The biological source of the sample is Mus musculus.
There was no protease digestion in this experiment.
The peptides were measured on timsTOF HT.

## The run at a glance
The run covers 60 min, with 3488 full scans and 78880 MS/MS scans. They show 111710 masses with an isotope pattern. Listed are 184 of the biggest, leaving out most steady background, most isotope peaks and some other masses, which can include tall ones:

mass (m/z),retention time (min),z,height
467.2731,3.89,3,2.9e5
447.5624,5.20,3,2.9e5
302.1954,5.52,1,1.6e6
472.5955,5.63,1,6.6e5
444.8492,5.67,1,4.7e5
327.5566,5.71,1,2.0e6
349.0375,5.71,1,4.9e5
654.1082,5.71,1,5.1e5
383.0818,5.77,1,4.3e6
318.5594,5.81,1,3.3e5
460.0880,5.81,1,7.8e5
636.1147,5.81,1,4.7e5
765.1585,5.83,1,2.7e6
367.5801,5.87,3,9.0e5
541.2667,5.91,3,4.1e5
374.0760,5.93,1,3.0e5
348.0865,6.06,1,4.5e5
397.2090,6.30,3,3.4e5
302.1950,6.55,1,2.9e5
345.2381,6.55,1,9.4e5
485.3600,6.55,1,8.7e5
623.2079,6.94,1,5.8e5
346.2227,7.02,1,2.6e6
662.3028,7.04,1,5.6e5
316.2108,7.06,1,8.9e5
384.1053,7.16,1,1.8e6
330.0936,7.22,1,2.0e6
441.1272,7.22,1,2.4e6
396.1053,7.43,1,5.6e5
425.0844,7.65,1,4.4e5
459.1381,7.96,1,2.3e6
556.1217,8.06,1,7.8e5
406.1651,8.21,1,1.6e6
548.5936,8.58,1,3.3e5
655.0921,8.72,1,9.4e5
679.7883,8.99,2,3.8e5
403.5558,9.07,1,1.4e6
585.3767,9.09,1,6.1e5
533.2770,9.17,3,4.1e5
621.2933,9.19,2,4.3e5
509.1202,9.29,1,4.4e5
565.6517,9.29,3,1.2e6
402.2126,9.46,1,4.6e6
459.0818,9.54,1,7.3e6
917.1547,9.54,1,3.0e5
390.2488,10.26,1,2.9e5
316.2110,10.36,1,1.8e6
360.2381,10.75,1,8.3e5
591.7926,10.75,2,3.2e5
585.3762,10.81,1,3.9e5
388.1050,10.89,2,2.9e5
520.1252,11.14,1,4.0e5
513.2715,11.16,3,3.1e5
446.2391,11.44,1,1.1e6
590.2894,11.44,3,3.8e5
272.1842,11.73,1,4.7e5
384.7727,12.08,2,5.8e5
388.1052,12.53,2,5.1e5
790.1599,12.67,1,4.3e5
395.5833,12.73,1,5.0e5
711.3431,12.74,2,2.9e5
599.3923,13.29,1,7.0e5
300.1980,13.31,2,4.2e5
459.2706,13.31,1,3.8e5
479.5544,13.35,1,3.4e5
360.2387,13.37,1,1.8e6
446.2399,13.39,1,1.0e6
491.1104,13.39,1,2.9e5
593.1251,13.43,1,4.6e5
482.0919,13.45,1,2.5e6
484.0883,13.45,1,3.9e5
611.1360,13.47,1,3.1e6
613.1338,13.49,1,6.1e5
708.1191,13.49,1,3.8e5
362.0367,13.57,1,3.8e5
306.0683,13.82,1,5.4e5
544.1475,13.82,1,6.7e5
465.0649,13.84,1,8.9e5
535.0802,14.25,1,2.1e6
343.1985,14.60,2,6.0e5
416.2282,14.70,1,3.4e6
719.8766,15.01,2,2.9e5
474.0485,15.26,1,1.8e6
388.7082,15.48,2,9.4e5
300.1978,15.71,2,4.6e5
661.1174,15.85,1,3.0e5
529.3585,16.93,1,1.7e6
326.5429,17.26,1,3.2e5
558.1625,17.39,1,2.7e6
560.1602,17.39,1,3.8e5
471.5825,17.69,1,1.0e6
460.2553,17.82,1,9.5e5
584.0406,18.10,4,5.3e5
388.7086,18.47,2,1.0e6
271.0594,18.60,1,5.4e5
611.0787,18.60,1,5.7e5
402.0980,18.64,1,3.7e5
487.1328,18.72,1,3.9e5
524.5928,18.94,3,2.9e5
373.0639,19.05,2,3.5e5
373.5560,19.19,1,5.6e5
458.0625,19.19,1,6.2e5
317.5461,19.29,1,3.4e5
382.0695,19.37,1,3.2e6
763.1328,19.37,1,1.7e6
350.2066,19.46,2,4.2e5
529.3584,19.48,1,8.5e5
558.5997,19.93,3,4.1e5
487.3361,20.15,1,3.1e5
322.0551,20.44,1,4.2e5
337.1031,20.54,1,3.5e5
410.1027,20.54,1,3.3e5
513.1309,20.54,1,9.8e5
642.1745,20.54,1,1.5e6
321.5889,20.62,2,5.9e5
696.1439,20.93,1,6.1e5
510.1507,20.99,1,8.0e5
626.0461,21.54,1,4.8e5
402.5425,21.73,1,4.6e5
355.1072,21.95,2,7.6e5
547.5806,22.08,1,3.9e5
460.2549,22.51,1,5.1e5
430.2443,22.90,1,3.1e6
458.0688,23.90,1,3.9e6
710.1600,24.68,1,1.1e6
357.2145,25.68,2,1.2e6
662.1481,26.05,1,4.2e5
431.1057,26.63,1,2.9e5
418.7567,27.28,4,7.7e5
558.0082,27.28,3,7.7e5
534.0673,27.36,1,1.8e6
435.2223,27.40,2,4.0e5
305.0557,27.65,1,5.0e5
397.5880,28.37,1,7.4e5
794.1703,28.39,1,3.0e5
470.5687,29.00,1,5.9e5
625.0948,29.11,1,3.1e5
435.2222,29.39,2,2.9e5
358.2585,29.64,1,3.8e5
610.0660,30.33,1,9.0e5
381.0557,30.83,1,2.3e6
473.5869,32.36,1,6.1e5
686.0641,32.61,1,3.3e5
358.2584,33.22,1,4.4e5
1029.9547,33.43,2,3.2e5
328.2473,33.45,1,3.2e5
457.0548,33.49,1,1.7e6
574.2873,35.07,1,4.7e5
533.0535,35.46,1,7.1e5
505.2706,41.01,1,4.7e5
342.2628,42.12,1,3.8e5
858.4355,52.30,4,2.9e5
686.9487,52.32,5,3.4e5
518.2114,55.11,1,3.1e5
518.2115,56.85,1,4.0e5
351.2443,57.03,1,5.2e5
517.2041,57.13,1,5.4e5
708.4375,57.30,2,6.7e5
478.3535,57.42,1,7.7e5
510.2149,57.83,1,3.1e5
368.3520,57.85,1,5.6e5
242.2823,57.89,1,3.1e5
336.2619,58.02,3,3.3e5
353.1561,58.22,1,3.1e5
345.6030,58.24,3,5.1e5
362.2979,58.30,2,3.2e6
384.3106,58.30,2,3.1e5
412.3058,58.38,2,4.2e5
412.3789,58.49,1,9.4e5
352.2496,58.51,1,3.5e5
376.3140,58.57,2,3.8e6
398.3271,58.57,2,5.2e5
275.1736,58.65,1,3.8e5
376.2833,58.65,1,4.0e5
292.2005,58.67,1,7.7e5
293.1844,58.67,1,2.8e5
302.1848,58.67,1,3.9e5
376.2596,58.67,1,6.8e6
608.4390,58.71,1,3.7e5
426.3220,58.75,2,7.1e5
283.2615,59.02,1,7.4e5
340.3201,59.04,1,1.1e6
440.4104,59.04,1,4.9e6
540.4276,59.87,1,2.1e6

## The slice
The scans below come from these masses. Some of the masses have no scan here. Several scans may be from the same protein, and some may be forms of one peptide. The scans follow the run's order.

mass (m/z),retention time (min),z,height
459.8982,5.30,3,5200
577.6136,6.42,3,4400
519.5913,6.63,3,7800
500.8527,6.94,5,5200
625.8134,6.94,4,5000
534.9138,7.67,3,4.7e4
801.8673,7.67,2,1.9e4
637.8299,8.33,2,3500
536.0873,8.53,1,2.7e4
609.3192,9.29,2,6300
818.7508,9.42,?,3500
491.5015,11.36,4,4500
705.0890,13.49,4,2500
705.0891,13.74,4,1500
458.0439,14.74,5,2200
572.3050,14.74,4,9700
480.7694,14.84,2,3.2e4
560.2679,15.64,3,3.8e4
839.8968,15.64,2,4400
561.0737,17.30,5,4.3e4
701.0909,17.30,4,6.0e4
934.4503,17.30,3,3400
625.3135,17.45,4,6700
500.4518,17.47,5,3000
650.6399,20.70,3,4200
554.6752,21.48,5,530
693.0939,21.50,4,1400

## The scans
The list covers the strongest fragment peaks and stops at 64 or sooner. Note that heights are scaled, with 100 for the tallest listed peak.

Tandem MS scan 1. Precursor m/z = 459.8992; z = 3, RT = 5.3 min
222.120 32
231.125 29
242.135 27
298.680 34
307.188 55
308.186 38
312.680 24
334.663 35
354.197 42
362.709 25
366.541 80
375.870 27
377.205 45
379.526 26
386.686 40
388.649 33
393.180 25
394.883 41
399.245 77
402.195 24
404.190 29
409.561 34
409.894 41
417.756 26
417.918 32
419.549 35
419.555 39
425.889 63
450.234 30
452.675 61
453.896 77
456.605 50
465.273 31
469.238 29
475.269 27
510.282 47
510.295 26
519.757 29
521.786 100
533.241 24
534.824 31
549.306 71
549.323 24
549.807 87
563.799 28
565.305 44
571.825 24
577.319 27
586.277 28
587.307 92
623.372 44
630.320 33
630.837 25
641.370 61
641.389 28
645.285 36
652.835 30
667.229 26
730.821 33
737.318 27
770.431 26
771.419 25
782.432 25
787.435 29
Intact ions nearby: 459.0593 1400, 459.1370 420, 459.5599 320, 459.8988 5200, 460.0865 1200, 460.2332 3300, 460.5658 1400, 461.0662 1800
Labelled peaks: 737.318 (y7), 399.245 (b3), 641.370 (b5), 521.786 (b9(2+)), 587.307 (b10(2+)), 623.372 (b5-18), 312.680 (b5-17(2+)), 377.205 (b6-17(2+)), 453.896 (p-18(3+))
Proposed sequence: RKNIEEKSGMEG
Certainty: likely
Protein: Troponin I, fast skeletal muscle (Tnni2, P13412), if the peptide is right

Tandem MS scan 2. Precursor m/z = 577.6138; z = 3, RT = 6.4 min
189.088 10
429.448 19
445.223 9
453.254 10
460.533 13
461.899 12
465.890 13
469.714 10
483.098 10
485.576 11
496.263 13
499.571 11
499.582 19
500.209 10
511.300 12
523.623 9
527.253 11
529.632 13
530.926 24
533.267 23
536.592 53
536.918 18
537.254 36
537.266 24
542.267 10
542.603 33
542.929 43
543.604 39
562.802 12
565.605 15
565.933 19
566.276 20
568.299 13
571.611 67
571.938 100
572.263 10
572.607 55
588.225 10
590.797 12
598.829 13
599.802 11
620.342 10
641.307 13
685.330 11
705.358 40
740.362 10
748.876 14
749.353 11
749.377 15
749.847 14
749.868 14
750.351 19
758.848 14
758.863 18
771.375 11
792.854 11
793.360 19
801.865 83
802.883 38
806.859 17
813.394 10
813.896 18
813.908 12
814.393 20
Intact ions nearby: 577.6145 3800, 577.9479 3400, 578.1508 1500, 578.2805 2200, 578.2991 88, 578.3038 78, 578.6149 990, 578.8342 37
Labelled peaks: 599.802 (y10(2+)), 801.865 (y14(2+)), 705.358 (b12(2+)), 748.876 (b13(2+)), 813.394 (b14(2+)), 590.797 (y10-18(2+)), 749.353 (y13-18(2+)), 749.847 (y13-17(2+)), 792.854 (y14-18(2+)), 793.360 (y14-17(2+)), 740.362 (b13-17(2+)), 571.611 (p-18(3+)), 571.938 (p-17(3+)), 749.377 (b13(2+)+i), 750.351 (y13-17(2+)+i), 813.896 (b14(2+)+i), 814.393 (b14(2+)+2i)
Proposed sequence: KSGMEGRKKMFESES
Certainty: very likely
Protein: Troponin I, fast skeletal muscle (Tnni2, P13412)

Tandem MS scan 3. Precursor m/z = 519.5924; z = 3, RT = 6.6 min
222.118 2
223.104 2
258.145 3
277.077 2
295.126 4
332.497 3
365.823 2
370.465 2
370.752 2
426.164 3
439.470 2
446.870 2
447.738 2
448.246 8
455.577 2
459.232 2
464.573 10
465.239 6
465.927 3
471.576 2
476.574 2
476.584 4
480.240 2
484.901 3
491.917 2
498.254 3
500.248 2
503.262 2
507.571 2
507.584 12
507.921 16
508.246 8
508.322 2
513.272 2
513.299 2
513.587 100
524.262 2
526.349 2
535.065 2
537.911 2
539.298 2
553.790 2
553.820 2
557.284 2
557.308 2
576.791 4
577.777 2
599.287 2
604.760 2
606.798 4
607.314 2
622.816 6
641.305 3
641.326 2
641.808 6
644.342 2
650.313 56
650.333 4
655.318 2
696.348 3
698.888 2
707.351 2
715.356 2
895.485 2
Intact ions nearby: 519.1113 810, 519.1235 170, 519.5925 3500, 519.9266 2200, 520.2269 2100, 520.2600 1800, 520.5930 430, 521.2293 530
Labelled peaks: 295.126 (y2), 426.164 (y3), 895.485 (y7), 448.246 (y7(2+)), 606.798 (y10(2+)), 650.313 (y11(2+)), 476.574 (y12(3+)), 258.145 (b2), 641.305 (y11-18(2+)), 641.808 (y11-17(2+)), 622.816 (b11-18(2+)), 696.348 (b12-18(2+)), 513.587 (p-18(3+))
Proposed sequence: EKSGMEGRKKMFE
Certainty: very likely
Protein: Troponin I, fast skeletal muscle (Tnni2, P13412)

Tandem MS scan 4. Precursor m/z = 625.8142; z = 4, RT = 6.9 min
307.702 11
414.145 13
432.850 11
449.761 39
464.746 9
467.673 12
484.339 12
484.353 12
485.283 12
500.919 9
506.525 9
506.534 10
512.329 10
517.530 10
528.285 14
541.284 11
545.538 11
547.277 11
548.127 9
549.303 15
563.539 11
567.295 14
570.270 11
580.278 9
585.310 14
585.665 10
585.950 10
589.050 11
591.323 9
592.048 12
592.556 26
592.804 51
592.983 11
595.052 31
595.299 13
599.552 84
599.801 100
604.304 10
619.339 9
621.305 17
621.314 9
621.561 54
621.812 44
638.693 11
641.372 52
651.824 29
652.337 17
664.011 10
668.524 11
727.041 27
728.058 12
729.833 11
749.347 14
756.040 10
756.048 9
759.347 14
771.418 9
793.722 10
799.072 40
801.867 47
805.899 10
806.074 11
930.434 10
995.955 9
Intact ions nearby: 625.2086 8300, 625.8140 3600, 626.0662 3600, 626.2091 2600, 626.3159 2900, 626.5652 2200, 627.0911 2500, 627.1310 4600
Labelled peaks: 599.801 (y10(2+)), 729.833 (y12(2+)), 801.867 (y14(2+)), 930.434 (y16(2+)), 512.329 (b4), 641.372 (b5), 449.761 (b7(2+)), 651.824 (b11(2+)), 591.323 (b15(3+)), 727.041 (b18(3+)), 756.048 (b19(3+)), 799.072 (b20(3+)), 749.347 (y13-18(2+)), 621.314 (p-18(4+)), 621.561 (p-17(4+)), 621.812 (p-17(4+)+i)
Proposed sequence: RKNIEEKSGMEGRKKMFESES
Certainty: very likely
Protein: Troponin I, fast skeletal muscle (Tnni2, P13412)

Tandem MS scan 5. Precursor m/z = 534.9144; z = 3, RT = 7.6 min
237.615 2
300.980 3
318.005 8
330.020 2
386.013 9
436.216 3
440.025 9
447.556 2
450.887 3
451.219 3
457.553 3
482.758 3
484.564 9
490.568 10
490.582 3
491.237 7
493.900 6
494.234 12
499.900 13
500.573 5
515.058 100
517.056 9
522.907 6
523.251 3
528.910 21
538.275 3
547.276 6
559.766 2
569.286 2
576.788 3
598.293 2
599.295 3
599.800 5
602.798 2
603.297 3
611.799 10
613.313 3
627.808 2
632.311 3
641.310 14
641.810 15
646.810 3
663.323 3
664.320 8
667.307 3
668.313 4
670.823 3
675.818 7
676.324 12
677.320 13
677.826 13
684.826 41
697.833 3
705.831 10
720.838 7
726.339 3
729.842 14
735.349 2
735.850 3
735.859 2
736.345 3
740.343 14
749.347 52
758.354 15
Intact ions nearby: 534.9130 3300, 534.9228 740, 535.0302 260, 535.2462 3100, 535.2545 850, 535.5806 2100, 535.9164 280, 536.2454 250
Relative to scan 2, the neutral mass is about 128.10 Da lighter. The peaks in common include that scan's y10(2+). Moved by the same mass, divided by the ion's charge: that scan's b12(2+) to 641.310 (b11(2+) here), b13(2+) to 684.826 (b12(2+) here), b14(2+) to 749.347 (b13(2+) here).
Labelled peaks: 599.800 (y10(2+)), 664.320 (y11(2+)), 729.842 (y12(2+)), 758.354 (y13(2+)), 576.788 (b10(2+)), 641.310 (b11(2+)), 684.826 (b12(2+)), 749.347 (b13(2+)), 720.838 (y12-18(2+)), 675.818 (b12-18(2+)), 740.343 (b13-18(2+)), 528.910 (p-18(3+)), 641.810 (b11(2+)+i), 676.324 (b12-18(2+)+i)
Proposed sequence: SGMEGRKKMFESES
Certainty: near certain
Protein: Troponin I, fast skeletal muscle (Tnni2, P13412)

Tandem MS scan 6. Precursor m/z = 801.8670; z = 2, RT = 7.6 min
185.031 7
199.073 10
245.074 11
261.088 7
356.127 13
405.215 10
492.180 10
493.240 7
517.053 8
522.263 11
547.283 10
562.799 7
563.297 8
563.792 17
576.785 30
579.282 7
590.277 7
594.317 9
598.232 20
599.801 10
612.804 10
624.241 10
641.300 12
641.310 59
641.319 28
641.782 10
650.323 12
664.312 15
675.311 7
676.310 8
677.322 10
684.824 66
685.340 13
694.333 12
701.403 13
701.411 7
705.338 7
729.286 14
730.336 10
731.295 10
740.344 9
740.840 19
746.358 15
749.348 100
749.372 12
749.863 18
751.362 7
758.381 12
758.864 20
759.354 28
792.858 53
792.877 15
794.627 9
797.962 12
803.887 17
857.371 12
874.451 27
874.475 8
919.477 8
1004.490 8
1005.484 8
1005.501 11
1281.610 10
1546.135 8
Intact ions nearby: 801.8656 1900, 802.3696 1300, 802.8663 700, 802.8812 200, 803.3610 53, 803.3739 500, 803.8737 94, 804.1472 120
The same neutral mass as scan 5, in a different charge state and at about the same time. Shared peaks include that scan's b10(2+), b11(2+), b12(2+), b13(2+), y10(2+) and y11(2+).
Labelled peaks: 598.232 (y5), 729.286 (y6), 857.371 (y7), 493.240 (y8(2+)), 599.801 (y10(2+)), 664.312 (y11(2+)), 746.358 (b7), 874.451 (b8), 1005.501 (b9), 576.785 (b10(2+)), 1281.610 (b11), 641.310 (b11(2+)), 684.824 (b12(2+)), 749.348 (b13(2+)), 676.310 (b12-17(2+)), 740.344 (b13-18(2+)), 740.840 (b13-17(2+)), 792.858 (p-18(2+))
Proposed sequence: SGMEGRKKMFESES
Certainty: near certain
Protein: Troponin I, fast skeletal muscle (Tnni2, P13412)

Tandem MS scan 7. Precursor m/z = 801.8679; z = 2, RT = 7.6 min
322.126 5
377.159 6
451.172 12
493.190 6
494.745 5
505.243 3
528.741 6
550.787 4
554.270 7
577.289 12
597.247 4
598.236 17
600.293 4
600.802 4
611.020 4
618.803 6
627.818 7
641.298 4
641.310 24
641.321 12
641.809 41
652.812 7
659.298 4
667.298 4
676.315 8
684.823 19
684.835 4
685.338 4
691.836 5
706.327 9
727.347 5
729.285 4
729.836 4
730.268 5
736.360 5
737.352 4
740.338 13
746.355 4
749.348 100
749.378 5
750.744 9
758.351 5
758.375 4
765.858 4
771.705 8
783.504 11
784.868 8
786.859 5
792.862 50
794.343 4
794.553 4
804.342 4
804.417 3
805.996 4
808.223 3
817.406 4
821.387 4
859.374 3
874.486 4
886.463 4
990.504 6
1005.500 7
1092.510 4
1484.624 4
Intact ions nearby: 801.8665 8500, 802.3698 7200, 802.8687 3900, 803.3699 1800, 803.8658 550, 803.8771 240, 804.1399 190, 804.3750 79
The same neutral mass as scan 5, in a different charge state and at about the same time. The peaks in common include that scan's b11(2+), b12(2+), b13(2+), y12(2+) and y13(2+).
Labelled peaks: 322.126 (y3), 451.172 (y4), 598.236 (y5), 729.285 (y6), 729.836 (y12(2+)), 758.351 (y13(2+)), 746.355 (b7), 1005.500 (b9), 641.310 (b11(2+)), 684.823 (b12(2+)), 749.348 (b13(2+)), 494.745 (b9-17(2+)), 676.315 (b12-17(2+)), 740.338 (b13-18(2+)), 792.862 (p-18(2+))
Proposed sequence: SGMEGRKKMFESES
Certainty: near certain
Protein: Troponin I, fast skeletal muscle (Tnni2, P13412)

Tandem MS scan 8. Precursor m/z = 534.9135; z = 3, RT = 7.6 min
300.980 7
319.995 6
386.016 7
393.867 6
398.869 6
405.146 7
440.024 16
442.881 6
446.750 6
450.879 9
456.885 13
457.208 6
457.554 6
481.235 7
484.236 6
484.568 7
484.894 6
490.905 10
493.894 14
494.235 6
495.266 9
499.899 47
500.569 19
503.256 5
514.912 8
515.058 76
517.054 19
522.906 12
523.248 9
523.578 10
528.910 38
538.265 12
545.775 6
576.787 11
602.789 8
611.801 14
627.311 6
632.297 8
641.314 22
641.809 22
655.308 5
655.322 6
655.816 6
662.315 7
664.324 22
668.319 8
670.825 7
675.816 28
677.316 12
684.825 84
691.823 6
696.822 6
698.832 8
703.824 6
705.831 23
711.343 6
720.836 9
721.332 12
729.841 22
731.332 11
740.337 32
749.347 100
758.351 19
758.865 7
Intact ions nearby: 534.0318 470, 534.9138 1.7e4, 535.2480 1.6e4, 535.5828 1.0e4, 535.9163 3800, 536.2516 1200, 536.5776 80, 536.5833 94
Same neutral mass as scan 6, at another charge and at about the same time. Recurring here: that scan's b10(2+), b11(2+), b12(2+), b13(2+) and y11(2+).
Labelled peaks: 664.324 (y11(2+)), 729.841 (y12(2+)), 758.351 (y13(2+)), 405.146 (b4), 503.256 (b9(2+)), 576.787 (b10(2+)), 641.314 (b11(2+)), 684.825 (b12(2+)), 749.347 (b13(2+)), 484.236 (y8-18(2+)), 655.308 (y11-18(2+)), 655.816 (y11-17(2+)), 720.836 (y12-18(2+)), 721.332 (y12-17(2+)), 632.297 (b11-18(2+)), 675.816 (b12-18(2+)), 740.337 (b13-18(2+)), 528.910 (p-18(3+))
Proposed sequence: SGMEGRKKMFESES
Certainty: near certain
Protein: Troponin I, fast skeletal muscle (Tnni2, P13412)

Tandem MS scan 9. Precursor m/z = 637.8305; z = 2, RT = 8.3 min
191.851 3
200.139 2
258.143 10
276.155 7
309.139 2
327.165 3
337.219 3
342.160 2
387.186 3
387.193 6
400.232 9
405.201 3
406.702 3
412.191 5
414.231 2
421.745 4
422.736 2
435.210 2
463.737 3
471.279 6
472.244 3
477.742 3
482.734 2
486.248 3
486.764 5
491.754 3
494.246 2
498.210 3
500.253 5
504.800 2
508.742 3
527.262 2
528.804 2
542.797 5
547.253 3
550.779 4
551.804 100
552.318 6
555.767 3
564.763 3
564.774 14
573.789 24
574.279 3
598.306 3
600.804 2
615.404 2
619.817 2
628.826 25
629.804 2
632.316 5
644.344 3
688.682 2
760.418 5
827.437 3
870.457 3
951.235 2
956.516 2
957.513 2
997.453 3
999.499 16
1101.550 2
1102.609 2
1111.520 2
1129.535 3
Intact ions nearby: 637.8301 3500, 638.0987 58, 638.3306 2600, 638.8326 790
Labelled peaks: 276.155 (y2), 405.201 (y3), 760.418 (y6), 1102.609 (y8), 551.804 (y8(2+)), 870.457 (b7), 999.499 (b8), 500.253 (b8(2+)), 564.774 (b9(2+)), 258.143 (y2-18), 387.186 (y3-18), 542.797 (y8-18(2+)), 600.804 (y9-17(2+)), 498.210 (b4-17), 1111.520 (b9-17), 555.767 (b9-18(2+)), 628.826 (p-18(2+)), 471.279 (internal-WRK)
Proposed sequence: GDWRKNIEEK
Certainty: near certain
Protein: Troponin I, fast skeletal muscle (Tnni2, P13412)

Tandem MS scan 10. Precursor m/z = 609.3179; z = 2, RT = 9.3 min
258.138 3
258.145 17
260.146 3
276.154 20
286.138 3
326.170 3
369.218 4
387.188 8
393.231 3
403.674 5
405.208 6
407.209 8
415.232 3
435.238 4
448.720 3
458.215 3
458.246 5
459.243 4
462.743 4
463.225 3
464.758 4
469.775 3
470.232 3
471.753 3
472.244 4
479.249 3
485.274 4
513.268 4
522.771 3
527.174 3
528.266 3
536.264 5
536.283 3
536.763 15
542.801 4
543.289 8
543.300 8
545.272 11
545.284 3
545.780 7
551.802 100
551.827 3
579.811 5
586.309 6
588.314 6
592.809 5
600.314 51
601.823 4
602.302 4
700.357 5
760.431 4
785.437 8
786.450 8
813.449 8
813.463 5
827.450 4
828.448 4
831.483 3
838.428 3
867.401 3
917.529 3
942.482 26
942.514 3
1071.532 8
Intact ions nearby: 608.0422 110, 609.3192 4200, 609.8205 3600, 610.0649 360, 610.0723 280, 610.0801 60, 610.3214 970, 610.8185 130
Compared with scan 9, the neutral mass is about 57.03 Da lighter. Shared peaks include that scan's y2, y6 and y8(2+). Shifted by that mass, divided by the ion's charge: scan 9's b7 to 813.449 (b6 here), b8 to 942.482 (b7 here), b9(2+) to 536.264 (b8(2+) here).
Labelled peaks: 276.154 (y2), 760.431 (y6), 551.802 (y8(2+)), 458.215 (b3), 586.309 (b4), 700.357 (b5), 813.449 (b6), 942.482 (b7), 471.753 (b7(2+)), 1071.532 (b8), 536.264 (b8(2+)), 258.145 (y2-18), 387.188 (y3-18), 542.801 (y8-18(2+)), 543.289 (y8-17(2+)), 462.743 (b7-18(2+)), 463.225 (b7-17(2+)), 600.314 (p-18(2+)), 485.274 (internal-KNIE)
Proposed sequence: DWRKNIEEK
Certainty: near certain
Protein: Troponin I, fast skeletal muscle (Tnni2, P13412)

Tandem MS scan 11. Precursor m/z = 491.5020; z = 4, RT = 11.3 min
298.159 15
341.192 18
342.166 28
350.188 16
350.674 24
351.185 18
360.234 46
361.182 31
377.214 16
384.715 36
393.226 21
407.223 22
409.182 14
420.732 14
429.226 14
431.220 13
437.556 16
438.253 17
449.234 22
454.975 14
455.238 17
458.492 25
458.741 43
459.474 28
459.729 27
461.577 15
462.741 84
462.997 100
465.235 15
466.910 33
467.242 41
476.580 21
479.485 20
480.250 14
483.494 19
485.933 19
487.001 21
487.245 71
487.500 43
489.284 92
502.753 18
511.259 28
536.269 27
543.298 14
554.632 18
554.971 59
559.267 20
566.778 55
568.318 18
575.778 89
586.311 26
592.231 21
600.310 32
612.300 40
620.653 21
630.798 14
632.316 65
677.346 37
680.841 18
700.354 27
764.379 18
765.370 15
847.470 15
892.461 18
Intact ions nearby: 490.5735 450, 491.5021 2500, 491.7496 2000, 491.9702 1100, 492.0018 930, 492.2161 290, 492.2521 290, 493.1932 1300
Compared with scan 10, this peptide measures about 745.36 Da heavier. Recurring here: scan 10's b4, b5 and b8(2+).
Labelled peaks: 360.234 (y3), 489.284 (y4), 677.346 (y6), 764.379 (y7), 892.461 (y8), 298.159 (y8(3+)), 511.259 (y9(2+)), 575.778 (y10(2+)), 632.316 (y11(2+)), 554.632 (y14(3+)), 586.311 (b4), 700.354 (b5), 350.674 (b5(2+)), 407.223 (b6(2+)), 536.269 (b8(2+)), 600.310 (b9(2+)), 502.753 (y9-17(2+)), 566.778 (y10-18(2+)), 680.841 (y12-17(2+)), 342.166 (b5-17(2+)), 462.741 (b7-18(2+)), 487.001 (p-18(4+)), 487.245 (p-17(4+)), 487.500 (p-17(4+)+i)
Proposed sequence: DWRKNIEEKSGMEGRK
Certainty: near certain
Protein: Troponin I, fast skeletal muscle (Tnni2, P13412)

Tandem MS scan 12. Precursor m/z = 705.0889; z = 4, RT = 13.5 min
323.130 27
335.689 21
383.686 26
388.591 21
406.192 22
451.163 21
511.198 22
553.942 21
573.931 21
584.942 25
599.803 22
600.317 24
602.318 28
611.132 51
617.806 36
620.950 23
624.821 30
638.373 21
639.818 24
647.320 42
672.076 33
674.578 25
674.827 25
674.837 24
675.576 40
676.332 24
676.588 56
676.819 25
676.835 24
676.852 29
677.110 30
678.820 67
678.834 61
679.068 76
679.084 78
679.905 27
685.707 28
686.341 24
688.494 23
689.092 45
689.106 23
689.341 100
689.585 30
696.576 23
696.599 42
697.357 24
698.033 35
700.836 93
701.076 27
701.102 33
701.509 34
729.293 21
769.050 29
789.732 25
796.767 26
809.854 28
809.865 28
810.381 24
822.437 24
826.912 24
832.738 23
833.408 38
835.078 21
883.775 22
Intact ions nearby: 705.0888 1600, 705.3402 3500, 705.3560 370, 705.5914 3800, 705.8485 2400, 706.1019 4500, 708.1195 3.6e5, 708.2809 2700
Relative to scan 4, the neutral mass is about 317.10 Da heavier. Recurring here: that scan's y10(2+). Shifted by that mass, divided by the ion's charge: scan 4's b11(2+) to 810.381 (b13(2+) here), b18(3+) to 832.738 (b20(3+) here).
Labelled peaks: 451.163 (y4), 599.803 (y10(2+)), 809.865 (y14(2+)), 676.332 (y22(4+)), 600.317 (b9(2+)), 810.381 (b13(2+)), 789.732 (b19(3+)), 832.738 (b20(3+)), 689.092 (p-64(4+)), 700.836 (p-17(4+)), 676.588 (y22(4+)+i), 676.835 (y22(4+)+2i), 689.341 (p-64(4+)+i), 689.585 (p-64(4+)+2i)
Proposed sequence: DWRKNIEEKSGM[Oxidation]EGRKKMFESES
Certainty: toss-up
Protein: Troponin I, fast skeletal muscle (Tnni2, P13412), if the peptide is right

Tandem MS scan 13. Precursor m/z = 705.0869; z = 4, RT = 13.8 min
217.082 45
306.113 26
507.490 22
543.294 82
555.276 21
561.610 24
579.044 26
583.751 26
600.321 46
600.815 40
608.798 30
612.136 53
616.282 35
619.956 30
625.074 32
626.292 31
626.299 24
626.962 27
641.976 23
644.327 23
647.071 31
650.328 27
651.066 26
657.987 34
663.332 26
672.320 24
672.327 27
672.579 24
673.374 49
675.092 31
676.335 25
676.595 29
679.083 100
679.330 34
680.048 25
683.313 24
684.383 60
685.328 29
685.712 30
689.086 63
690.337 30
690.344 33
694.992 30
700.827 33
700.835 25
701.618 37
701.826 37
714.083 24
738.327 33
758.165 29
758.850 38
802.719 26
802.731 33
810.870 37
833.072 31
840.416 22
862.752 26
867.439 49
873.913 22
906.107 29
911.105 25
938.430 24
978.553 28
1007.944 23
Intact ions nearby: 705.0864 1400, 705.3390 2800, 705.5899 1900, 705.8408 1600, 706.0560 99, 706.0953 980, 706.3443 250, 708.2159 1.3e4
Labelled peaks: 672.320 (y11(2+)), 873.913 (y15(2+)), 938.430 (y16(2+)), 676.335 (y22(4+)), 600.321 (b9(2+)), 672.327 (b11(2+)), 217.082 (y2-18), 683.313 (b5-17), 663.332 (b11-18(2+)), 689.086 (p-64(4+)), 700.835 (p-17(4+))
Proposed sequence: DWRKNIEEKSGMEGRKKM[Oxidation]FESES
Certainty: toss-up
Other candidates: DWRKNIEEKSGM[Oxidation]EGRKKMFESES [long shot]
These differ only in where the modification sits.
Protein: Troponin I, fast skeletal muscle (Tnni2, P13412), if the peptide is right

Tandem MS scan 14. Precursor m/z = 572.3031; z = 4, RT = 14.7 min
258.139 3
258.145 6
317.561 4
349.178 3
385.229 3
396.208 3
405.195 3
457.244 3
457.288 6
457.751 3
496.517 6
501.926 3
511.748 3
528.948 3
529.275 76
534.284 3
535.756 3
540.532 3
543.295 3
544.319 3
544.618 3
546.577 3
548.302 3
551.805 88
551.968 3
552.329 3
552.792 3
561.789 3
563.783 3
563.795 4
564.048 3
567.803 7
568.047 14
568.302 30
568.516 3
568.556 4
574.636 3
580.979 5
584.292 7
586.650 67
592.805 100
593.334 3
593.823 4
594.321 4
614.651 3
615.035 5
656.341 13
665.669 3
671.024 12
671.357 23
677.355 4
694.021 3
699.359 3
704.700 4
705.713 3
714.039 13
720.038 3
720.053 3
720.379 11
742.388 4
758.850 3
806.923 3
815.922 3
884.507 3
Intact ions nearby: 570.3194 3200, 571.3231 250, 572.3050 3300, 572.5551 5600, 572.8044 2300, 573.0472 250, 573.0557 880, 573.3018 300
Labelled peaks: 405.195 (y3), 551.805 (y8(2+)), 586.650 (y14(3+)), 720.038 (y17(3+)), 258.145 (b2), 529.275 (b4), 457.244 (b7(2+)), 592.805 (b10(2+)), 671.024 (b16(3+)), 714.039 (b17(3+)), 543.295 (y8-17(2+)), 584.292 (b10-17(2+)), 567.803 (p-18(4+)), 568.047 (p-17(4+)), 568.302 (p-17(4+)+i), 568.556 (p-17(4+)+2i), 671.357 (b16(3+)+i)
Proposed sequence: KERDLRDVGDWRKNIEEK
Certainty: very likely
Protein: Troponin I, fast skeletal muscle (Tnni2, P13412)

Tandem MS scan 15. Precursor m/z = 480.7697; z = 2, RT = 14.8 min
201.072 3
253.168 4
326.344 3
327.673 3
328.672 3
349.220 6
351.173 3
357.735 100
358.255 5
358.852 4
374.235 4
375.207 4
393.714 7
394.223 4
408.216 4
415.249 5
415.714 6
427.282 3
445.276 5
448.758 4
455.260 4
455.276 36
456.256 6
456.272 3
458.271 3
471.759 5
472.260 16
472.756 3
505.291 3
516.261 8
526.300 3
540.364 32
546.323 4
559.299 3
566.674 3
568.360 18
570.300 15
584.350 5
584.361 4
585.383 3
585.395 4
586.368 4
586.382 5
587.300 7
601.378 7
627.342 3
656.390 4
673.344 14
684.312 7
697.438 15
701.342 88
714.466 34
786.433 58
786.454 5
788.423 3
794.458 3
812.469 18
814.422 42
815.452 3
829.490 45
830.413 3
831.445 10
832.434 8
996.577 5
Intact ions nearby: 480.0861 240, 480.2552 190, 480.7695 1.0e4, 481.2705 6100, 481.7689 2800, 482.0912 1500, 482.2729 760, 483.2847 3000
Labelled peaks: 374.235 (y3), 445.276 (y4), 601.378 (y5), 714.466 (y6), 357.735 (y6(2+)), 829.490 (y7), 415.249 (y7(2+)), 516.261 (b4), 587.300 (b5), 701.342 (b6), 351.173 (b6(2+)), 814.422 (b7), 584.350 (y5-17), 697.438 (y6-17), 349.220 (y6-17(2+)), 812.469 (y7-17), 684.312 (b6-17), 559.299 (a5), 673.344 (a6), 786.433 (a7), 471.759 (p-18(2+)), 472.260 (p-17(2+)), 455.276 (internal-LRAN), 456.256 (internal-DLRA)
Proposed sequence: MDLRANLK
Certainty: near certain
Protein: Troponin I, fast skeletal muscle (Tnni2, P13412) (or a close relative)

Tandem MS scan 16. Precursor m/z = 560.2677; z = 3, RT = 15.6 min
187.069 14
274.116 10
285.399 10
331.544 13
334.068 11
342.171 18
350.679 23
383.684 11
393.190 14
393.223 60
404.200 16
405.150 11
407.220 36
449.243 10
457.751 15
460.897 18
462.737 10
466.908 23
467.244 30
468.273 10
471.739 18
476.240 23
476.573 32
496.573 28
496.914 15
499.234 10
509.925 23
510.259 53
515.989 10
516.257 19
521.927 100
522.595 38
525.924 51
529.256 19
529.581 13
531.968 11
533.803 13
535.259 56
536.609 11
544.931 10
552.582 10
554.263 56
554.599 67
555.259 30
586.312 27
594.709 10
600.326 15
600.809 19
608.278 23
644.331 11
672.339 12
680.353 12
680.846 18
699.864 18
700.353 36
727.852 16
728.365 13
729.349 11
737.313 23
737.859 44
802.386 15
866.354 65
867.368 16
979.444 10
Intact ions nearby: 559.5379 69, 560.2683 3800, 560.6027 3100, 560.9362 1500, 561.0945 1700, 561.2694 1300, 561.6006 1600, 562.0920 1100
Against scan 11, the neutral mass is about 284.20 Da lighter. Recurring here: that scan's b4, b5, b5(2+) and b6(2+). Moved by the same mass: that scan's y8 to 608.278 (y6 here).
Labelled peaks: 608.278 (y6), 737.313 (y7), 866.354 (y8), 979.444 (y9), 521.927 (y13(3+)), 586.312 (b4), 700.353 (b5), 350.679 (b5(2+)), 407.220 (b6(2+)), 471.739 (b7(2+)), 672.339 (b11(2+)), 737.859 (b12(2+)), 802.386 (b13(2+)), 187.069 (y2-18), 342.171 (b5-17(2+)), 462.737 (b7-18(2+)), 729.349 (b12-17(2+)), 274.116 (a2), 554.263 (p-18(3+)), 554.599 (p-17(3+))
Proposed sequence: DWRKNIEEKSGMEG
Certainty: near certain
Protein: Troponin I, fast skeletal muscle (Tnni2, P13412)

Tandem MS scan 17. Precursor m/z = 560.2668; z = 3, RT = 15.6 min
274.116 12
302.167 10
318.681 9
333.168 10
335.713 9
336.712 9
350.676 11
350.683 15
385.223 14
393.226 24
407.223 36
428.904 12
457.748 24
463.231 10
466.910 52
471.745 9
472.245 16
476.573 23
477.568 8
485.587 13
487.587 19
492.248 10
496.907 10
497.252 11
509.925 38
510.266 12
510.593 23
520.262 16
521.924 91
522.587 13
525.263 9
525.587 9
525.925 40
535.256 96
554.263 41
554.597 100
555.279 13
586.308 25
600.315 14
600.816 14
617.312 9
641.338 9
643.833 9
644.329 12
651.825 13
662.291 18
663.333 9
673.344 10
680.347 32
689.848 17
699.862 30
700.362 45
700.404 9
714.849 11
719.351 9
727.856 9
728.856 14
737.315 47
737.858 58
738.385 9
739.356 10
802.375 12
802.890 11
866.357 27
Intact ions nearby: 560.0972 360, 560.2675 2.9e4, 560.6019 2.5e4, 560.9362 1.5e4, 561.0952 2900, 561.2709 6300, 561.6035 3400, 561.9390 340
The same precursor as scan 16 and at about the same time. The peaks in common include scan 16's b5(2+), b6(2+), b7(2+), b12(2+), b13(2+), y7, y8 and y13(3+).
Labelled peaks: 737.315 (y7), 866.357 (y8), 521.924 (y13(3+)), 586.308 (b4), 700.362 (b5), 350.683 (b5(2+)), 407.223 (b6(2+)), 471.745 (b7(2+)), 600.315 (b9(2+)), 643.833 (b10(2+)), 737.858 (b12(2+)), 802.375 (b13(2+)), 680.347 (y12-18(2+)), 463.231 (b7-17(2+)), 663.333 (b11-18(2+)), 728.856 (b12-18(2+)), 274.116 (a2), 554.263 (p-18(3+)), 554.597 (p-17(3+)), 600.816 (b9(2+)+i), 644.329 (b10(2+)+i)
Proposed sequence: DWRKNIEEKSGMEG
Certainty: near certain
Protein: Troponin I, fast skeletal muscle (Tnni2, P13412)

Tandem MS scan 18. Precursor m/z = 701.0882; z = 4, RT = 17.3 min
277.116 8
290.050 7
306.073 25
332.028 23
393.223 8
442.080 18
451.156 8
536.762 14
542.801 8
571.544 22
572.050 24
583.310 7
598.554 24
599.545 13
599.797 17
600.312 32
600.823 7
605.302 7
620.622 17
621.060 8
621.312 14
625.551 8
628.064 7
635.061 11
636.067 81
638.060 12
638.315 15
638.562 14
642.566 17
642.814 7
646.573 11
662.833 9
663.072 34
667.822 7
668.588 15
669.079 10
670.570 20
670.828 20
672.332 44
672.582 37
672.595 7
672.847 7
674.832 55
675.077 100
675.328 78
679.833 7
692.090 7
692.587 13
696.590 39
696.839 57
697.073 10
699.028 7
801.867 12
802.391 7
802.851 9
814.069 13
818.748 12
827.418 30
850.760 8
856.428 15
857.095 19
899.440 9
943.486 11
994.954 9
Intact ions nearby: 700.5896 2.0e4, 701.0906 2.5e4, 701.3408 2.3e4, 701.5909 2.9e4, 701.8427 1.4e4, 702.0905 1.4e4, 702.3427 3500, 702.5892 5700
Compared with scan 4, the neutral mass is about 301.10 Da heavier. The peaks in common include scan 4's y10(2+) and y14(2+). Moved by the same mass, divided by the ion's charge: that scan's b7(2+) to 600.312 (b9(2+) here), b11(2+) to 802.391 (b13(2+) here), b18(3+) to 827.418 (b20(3+) here), b19(3+) to 856.428 (b21(3+) here), b20(3+) to 899.440 (b22(3+) here).
Labelled peaks: 599.797 (y10(2+)), 801.867 (y14(2+)), 620.622 (y16(3+)), 994.954 (y17(2+)), 600.312 (b9(2+)), 672.332 (b11(2+)), 802.391 (b13(2+)), 827.418 (b20(3+)), 856.428 (b21(3+)), 899.440 (b22(3+)), 696.590 (p-18(4+)), 696.839 (p-17(4+))
Proposed sequence: DWRKNIEEKSGMEGRKKMFESES
Certainty: very likely
Protein: Troponin I, fast skeletal muscle (Tnni2, P13412)

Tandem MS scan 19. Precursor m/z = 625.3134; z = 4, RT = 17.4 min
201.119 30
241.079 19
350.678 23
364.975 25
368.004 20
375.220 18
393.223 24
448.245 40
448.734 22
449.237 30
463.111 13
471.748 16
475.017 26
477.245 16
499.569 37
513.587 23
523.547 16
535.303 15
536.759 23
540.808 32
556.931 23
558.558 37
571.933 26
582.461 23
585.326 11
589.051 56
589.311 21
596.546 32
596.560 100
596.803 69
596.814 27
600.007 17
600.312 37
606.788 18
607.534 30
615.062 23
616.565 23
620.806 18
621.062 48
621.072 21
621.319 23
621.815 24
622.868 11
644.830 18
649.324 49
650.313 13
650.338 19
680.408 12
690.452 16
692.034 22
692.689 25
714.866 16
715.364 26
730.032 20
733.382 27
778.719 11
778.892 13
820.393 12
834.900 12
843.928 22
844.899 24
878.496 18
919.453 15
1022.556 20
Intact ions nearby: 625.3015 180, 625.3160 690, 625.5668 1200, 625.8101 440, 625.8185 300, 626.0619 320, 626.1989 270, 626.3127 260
Relative to scan 18, this peptide measures about 303.10 Da lighter. Recurring here: that scan's b9(2+). Shifted by that mass, divided by the ion's charge: that scan's y10(2+) to 448.245 (y7(2+) here), y14(2+) to 650.313 (y11(2+) here).
Labelled peaks: 448.245 (y7(2+)), 606.788 (y10(2+)), 650.313 (y11(2+)), 778.892 (y13(2+)), 596.560 (y19(4+)), 350.678 (b5(2+)), 471.748 (b7(2+)), 600.312 (b9(2+)), 834.900 (y14-17(2+)), 620.806 (p-18(4+)), 621.062 (p-17(4+)), 596.814 (y19(4+)+i), 621.319 (p-17(4+)+i)
Proposed sequence: DWRKNIEEKSGMEGRKKMFE
Certainty: very likely
Protein: Troponin I, fast skeletal muscle (Tnni2, P13412)

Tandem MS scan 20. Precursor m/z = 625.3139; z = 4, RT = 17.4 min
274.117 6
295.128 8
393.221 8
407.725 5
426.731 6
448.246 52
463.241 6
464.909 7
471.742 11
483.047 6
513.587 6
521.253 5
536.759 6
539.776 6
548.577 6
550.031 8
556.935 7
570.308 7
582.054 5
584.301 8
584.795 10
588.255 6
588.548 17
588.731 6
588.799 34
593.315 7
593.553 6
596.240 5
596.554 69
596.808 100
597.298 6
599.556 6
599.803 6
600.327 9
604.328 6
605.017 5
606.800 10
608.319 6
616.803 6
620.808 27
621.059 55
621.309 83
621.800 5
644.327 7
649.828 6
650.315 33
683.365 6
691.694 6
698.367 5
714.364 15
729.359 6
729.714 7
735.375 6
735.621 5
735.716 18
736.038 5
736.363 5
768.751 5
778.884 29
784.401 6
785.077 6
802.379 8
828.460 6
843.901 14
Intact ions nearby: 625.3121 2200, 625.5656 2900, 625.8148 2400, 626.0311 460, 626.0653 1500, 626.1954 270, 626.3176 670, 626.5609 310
The same precursor as scan 19 and at about the same time. The peaks in common include scan 19's b7(2+), y7(2+), y10(2+), y11(2+), y13(2+) and y19(4+).
Labelled peaks: 295.128 (y2), 448.246 (y7(2+)), 606.800 (y10(2+)), 650.315 (y11(2+)), 714.364 (y12(2+)), 778.884 (y13(2+)), 596.554 (y19(4+)), 471.742 (b7(2+)), 802.379 (b13(2+)), 691.694 (b17(3+)), 735.375 (b18(3+)), 784.401 (b19(3+)), 729.359 (b12-17(2+)), 274.117 (a2), 620.808 (p-18(4+)), 621.059 (p-17(4+)), 596.808 (y19(4+)+i), 621.309 (p-17(4+)+i)
Proposed sequence: DWRKNIEEKSGMEGRKKMFE
Certainty: very likely
Protein: Troponin I, fast skeletal muscle (Tnni2, P13412)

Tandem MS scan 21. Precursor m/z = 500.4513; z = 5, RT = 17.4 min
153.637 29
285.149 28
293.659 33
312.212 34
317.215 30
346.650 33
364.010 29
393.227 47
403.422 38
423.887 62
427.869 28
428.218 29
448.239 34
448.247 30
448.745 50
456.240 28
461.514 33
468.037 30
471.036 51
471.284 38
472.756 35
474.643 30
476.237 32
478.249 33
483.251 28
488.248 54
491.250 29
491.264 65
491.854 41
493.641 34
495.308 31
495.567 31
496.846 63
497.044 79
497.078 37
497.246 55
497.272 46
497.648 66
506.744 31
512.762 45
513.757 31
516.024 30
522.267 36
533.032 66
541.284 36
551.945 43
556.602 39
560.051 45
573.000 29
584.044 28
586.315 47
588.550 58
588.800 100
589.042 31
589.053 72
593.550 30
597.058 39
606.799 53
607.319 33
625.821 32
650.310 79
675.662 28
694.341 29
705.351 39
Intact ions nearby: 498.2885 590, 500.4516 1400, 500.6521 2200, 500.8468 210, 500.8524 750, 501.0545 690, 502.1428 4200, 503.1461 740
Same neutral mass as scan 19, in a different charge state and at about the same time. Shared peaks include that scan's y7(2+), y10(2+) and y11(2+).
Labelled peaks: 448.247 (y7(2+)), 512.762 (y8(2+)), 606.799 (y10(2+)), 650.310 (y11(2+)), 586.315 (b4), 293.659 (b4(2+)), 705.351 (y12-18(2+)), 285.149 (b4-17(2+)), 496.846 (p-18(5+)), 497.044 (p-17(5+)), 497.246 (p-17(5+)+i)
Proposed sequence: DWRKNIEEKSGMEGRKKMFE
Certainty: very likely
Protein: Troponin I, fast skeletal muscle (Tnni2, P13412)

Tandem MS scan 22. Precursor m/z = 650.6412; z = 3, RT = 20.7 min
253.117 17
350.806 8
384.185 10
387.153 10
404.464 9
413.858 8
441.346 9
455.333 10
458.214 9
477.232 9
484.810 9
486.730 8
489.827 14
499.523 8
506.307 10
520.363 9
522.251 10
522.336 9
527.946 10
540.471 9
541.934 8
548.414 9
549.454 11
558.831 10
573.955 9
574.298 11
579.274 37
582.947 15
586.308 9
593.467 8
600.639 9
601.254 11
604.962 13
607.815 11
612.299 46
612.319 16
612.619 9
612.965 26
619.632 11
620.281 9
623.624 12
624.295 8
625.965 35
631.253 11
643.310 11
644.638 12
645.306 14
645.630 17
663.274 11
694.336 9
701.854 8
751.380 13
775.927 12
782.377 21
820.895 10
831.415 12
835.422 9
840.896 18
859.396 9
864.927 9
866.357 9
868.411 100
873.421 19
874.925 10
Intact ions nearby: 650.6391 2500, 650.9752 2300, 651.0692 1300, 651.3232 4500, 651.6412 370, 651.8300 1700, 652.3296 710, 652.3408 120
Against scan 16, this peptide measures about 271.12 Da heavier. Recurring here: scan 16's y8. Moved by the same mass, divided by the ion's charge: scan 16's b12(2+) to 873.421 (b15(2+) here), y13(3+) to 612.299 (y16(3+) here).
Labelled peaks: 866.357 (y8), 868.411 (y15(2+)), 579.274 (y15(3+)), 612.299 (y16(3+)), 387.153 (b4), 873.421 (b15(2+)), 477.232 (b8-18(2+)), 644.638 (p-18(3+)), 458.214 (internal-DWR), 586.308 (internal-DWRK)
Proposed sequence: DVGDWRKNIEEKSGMEG
Certainty: very likely
Protein: Troponin I, fast skeletal muscle (Tnni2, P13412)

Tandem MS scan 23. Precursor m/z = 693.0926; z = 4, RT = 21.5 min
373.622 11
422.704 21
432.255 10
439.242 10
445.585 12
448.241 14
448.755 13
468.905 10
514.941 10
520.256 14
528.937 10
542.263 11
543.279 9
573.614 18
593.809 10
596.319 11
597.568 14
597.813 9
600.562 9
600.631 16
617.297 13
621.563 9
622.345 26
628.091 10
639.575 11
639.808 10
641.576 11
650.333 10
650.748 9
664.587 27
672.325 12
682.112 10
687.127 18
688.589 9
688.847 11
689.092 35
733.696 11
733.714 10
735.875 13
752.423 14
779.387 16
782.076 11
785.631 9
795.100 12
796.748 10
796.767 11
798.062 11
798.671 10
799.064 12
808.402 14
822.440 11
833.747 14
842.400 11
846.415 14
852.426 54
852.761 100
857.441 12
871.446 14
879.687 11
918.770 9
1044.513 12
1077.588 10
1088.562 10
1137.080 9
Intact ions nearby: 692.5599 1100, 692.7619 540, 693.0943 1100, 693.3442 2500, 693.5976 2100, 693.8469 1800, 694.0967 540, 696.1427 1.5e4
Labelled peaks: 448.241 (y7(2+)), 852.426 (y21(3+)), 639.575 (y21(4+)), 857.441 (b7), 735.875 (b12(2+)), 779.387 (b13(2+)), 1044.513 (b18(2+)), 782.076 (b20(3+)), 439.242 (y7-18(2+)), 688.589 (p-18(4+)), 688.847 (p-17(4+)), 852.761 (y21(3+)+i)
Proposed sequence: DVGDWRKNIEEKSGMEGRKKMFE
Certainty: very likely
Protein: Troponin I, fast skeletal muscle (Tnni2, P13412)

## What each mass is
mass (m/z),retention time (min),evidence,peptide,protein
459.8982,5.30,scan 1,RKNIEEKSGMEG (uncertain),"Tnni2, if the peptide is right"
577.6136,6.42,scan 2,KSGMEGRKKMFESES,Tnni2
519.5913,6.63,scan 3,EKSGMEGRKKMFE,Tnni2
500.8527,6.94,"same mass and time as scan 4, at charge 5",RKNIEEKSGMEGRKKMFESES,Tnni2
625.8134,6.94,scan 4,RKNIEEKSGMEGRKKMFESES,Tnni2
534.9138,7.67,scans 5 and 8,SGMEGRKKMFESES,Tnni2
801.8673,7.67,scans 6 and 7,SGMEGRKKMFESES,Tnni2
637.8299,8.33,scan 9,GDWRKNIEEK,Tnni2
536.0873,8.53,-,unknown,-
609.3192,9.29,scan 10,DWRKNIEEK,Tnni2
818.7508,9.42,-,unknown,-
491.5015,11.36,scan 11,DWRKNIEEKSGMEGRK,Tnni2
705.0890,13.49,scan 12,DWRKNIEEKSGM[Oxidation]EGRKKMFESES (uncertain),"Tnni2, if the peptide is right"
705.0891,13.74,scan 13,DWRKNIEEKSGMEGRKKM[Oxidation]FESES (uncertain),"Tnni2, if the peptide is right"
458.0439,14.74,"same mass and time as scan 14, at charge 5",KERDLRDVGDWRKNIEEK,Tnni2
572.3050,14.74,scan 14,KERDLRDVGDWRKNIEEK,Tnni2
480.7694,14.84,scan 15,MDLRANLK,Tnni2 (or a close relative)
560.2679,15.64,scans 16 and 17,DWRKNIEEKSGMEG,Tnni2
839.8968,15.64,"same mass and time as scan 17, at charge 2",DWRKNIEEKSGMEG,Tnni2
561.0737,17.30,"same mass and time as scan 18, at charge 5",DWRKNIEEKSGMEGRKKMFESES,Tnni2
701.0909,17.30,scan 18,DWRKNIEEKSGMEGRKKMFESES,Tnni2
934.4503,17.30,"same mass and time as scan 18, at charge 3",DWRKNIEEKSGMEGRKKMFESES,Tnni2
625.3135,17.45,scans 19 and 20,DWRKNIEEKSGMEGRKKMFE,Tnni2
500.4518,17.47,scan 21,DWRKNIEEKSGMEGRKKMFE,Tnni2
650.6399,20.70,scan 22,DVGDWRKNIEEKSGMEG,Tnni2
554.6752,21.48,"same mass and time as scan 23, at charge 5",DVGDWRKNIEEKSGMEGRKKMFE,Tnni2
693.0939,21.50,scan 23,DVGDWRKNIEEKSGMEGRKKMFE,Tnni2

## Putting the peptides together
- Scans 2, 3, 4, 5, 6, 7, 8, 9, 10, 11, 14, 15, 16, 17, 18, 19, 20, 21, 22 and 23: 14 peptides of Troponin I, fast skeletal muscle (Tnni2, P13412). These scans cover residues 135-142 and 151-182 of its 182 residues. 1 of the peptides could also come from a close relative. Scans 1, 12 and 13 may belong here too.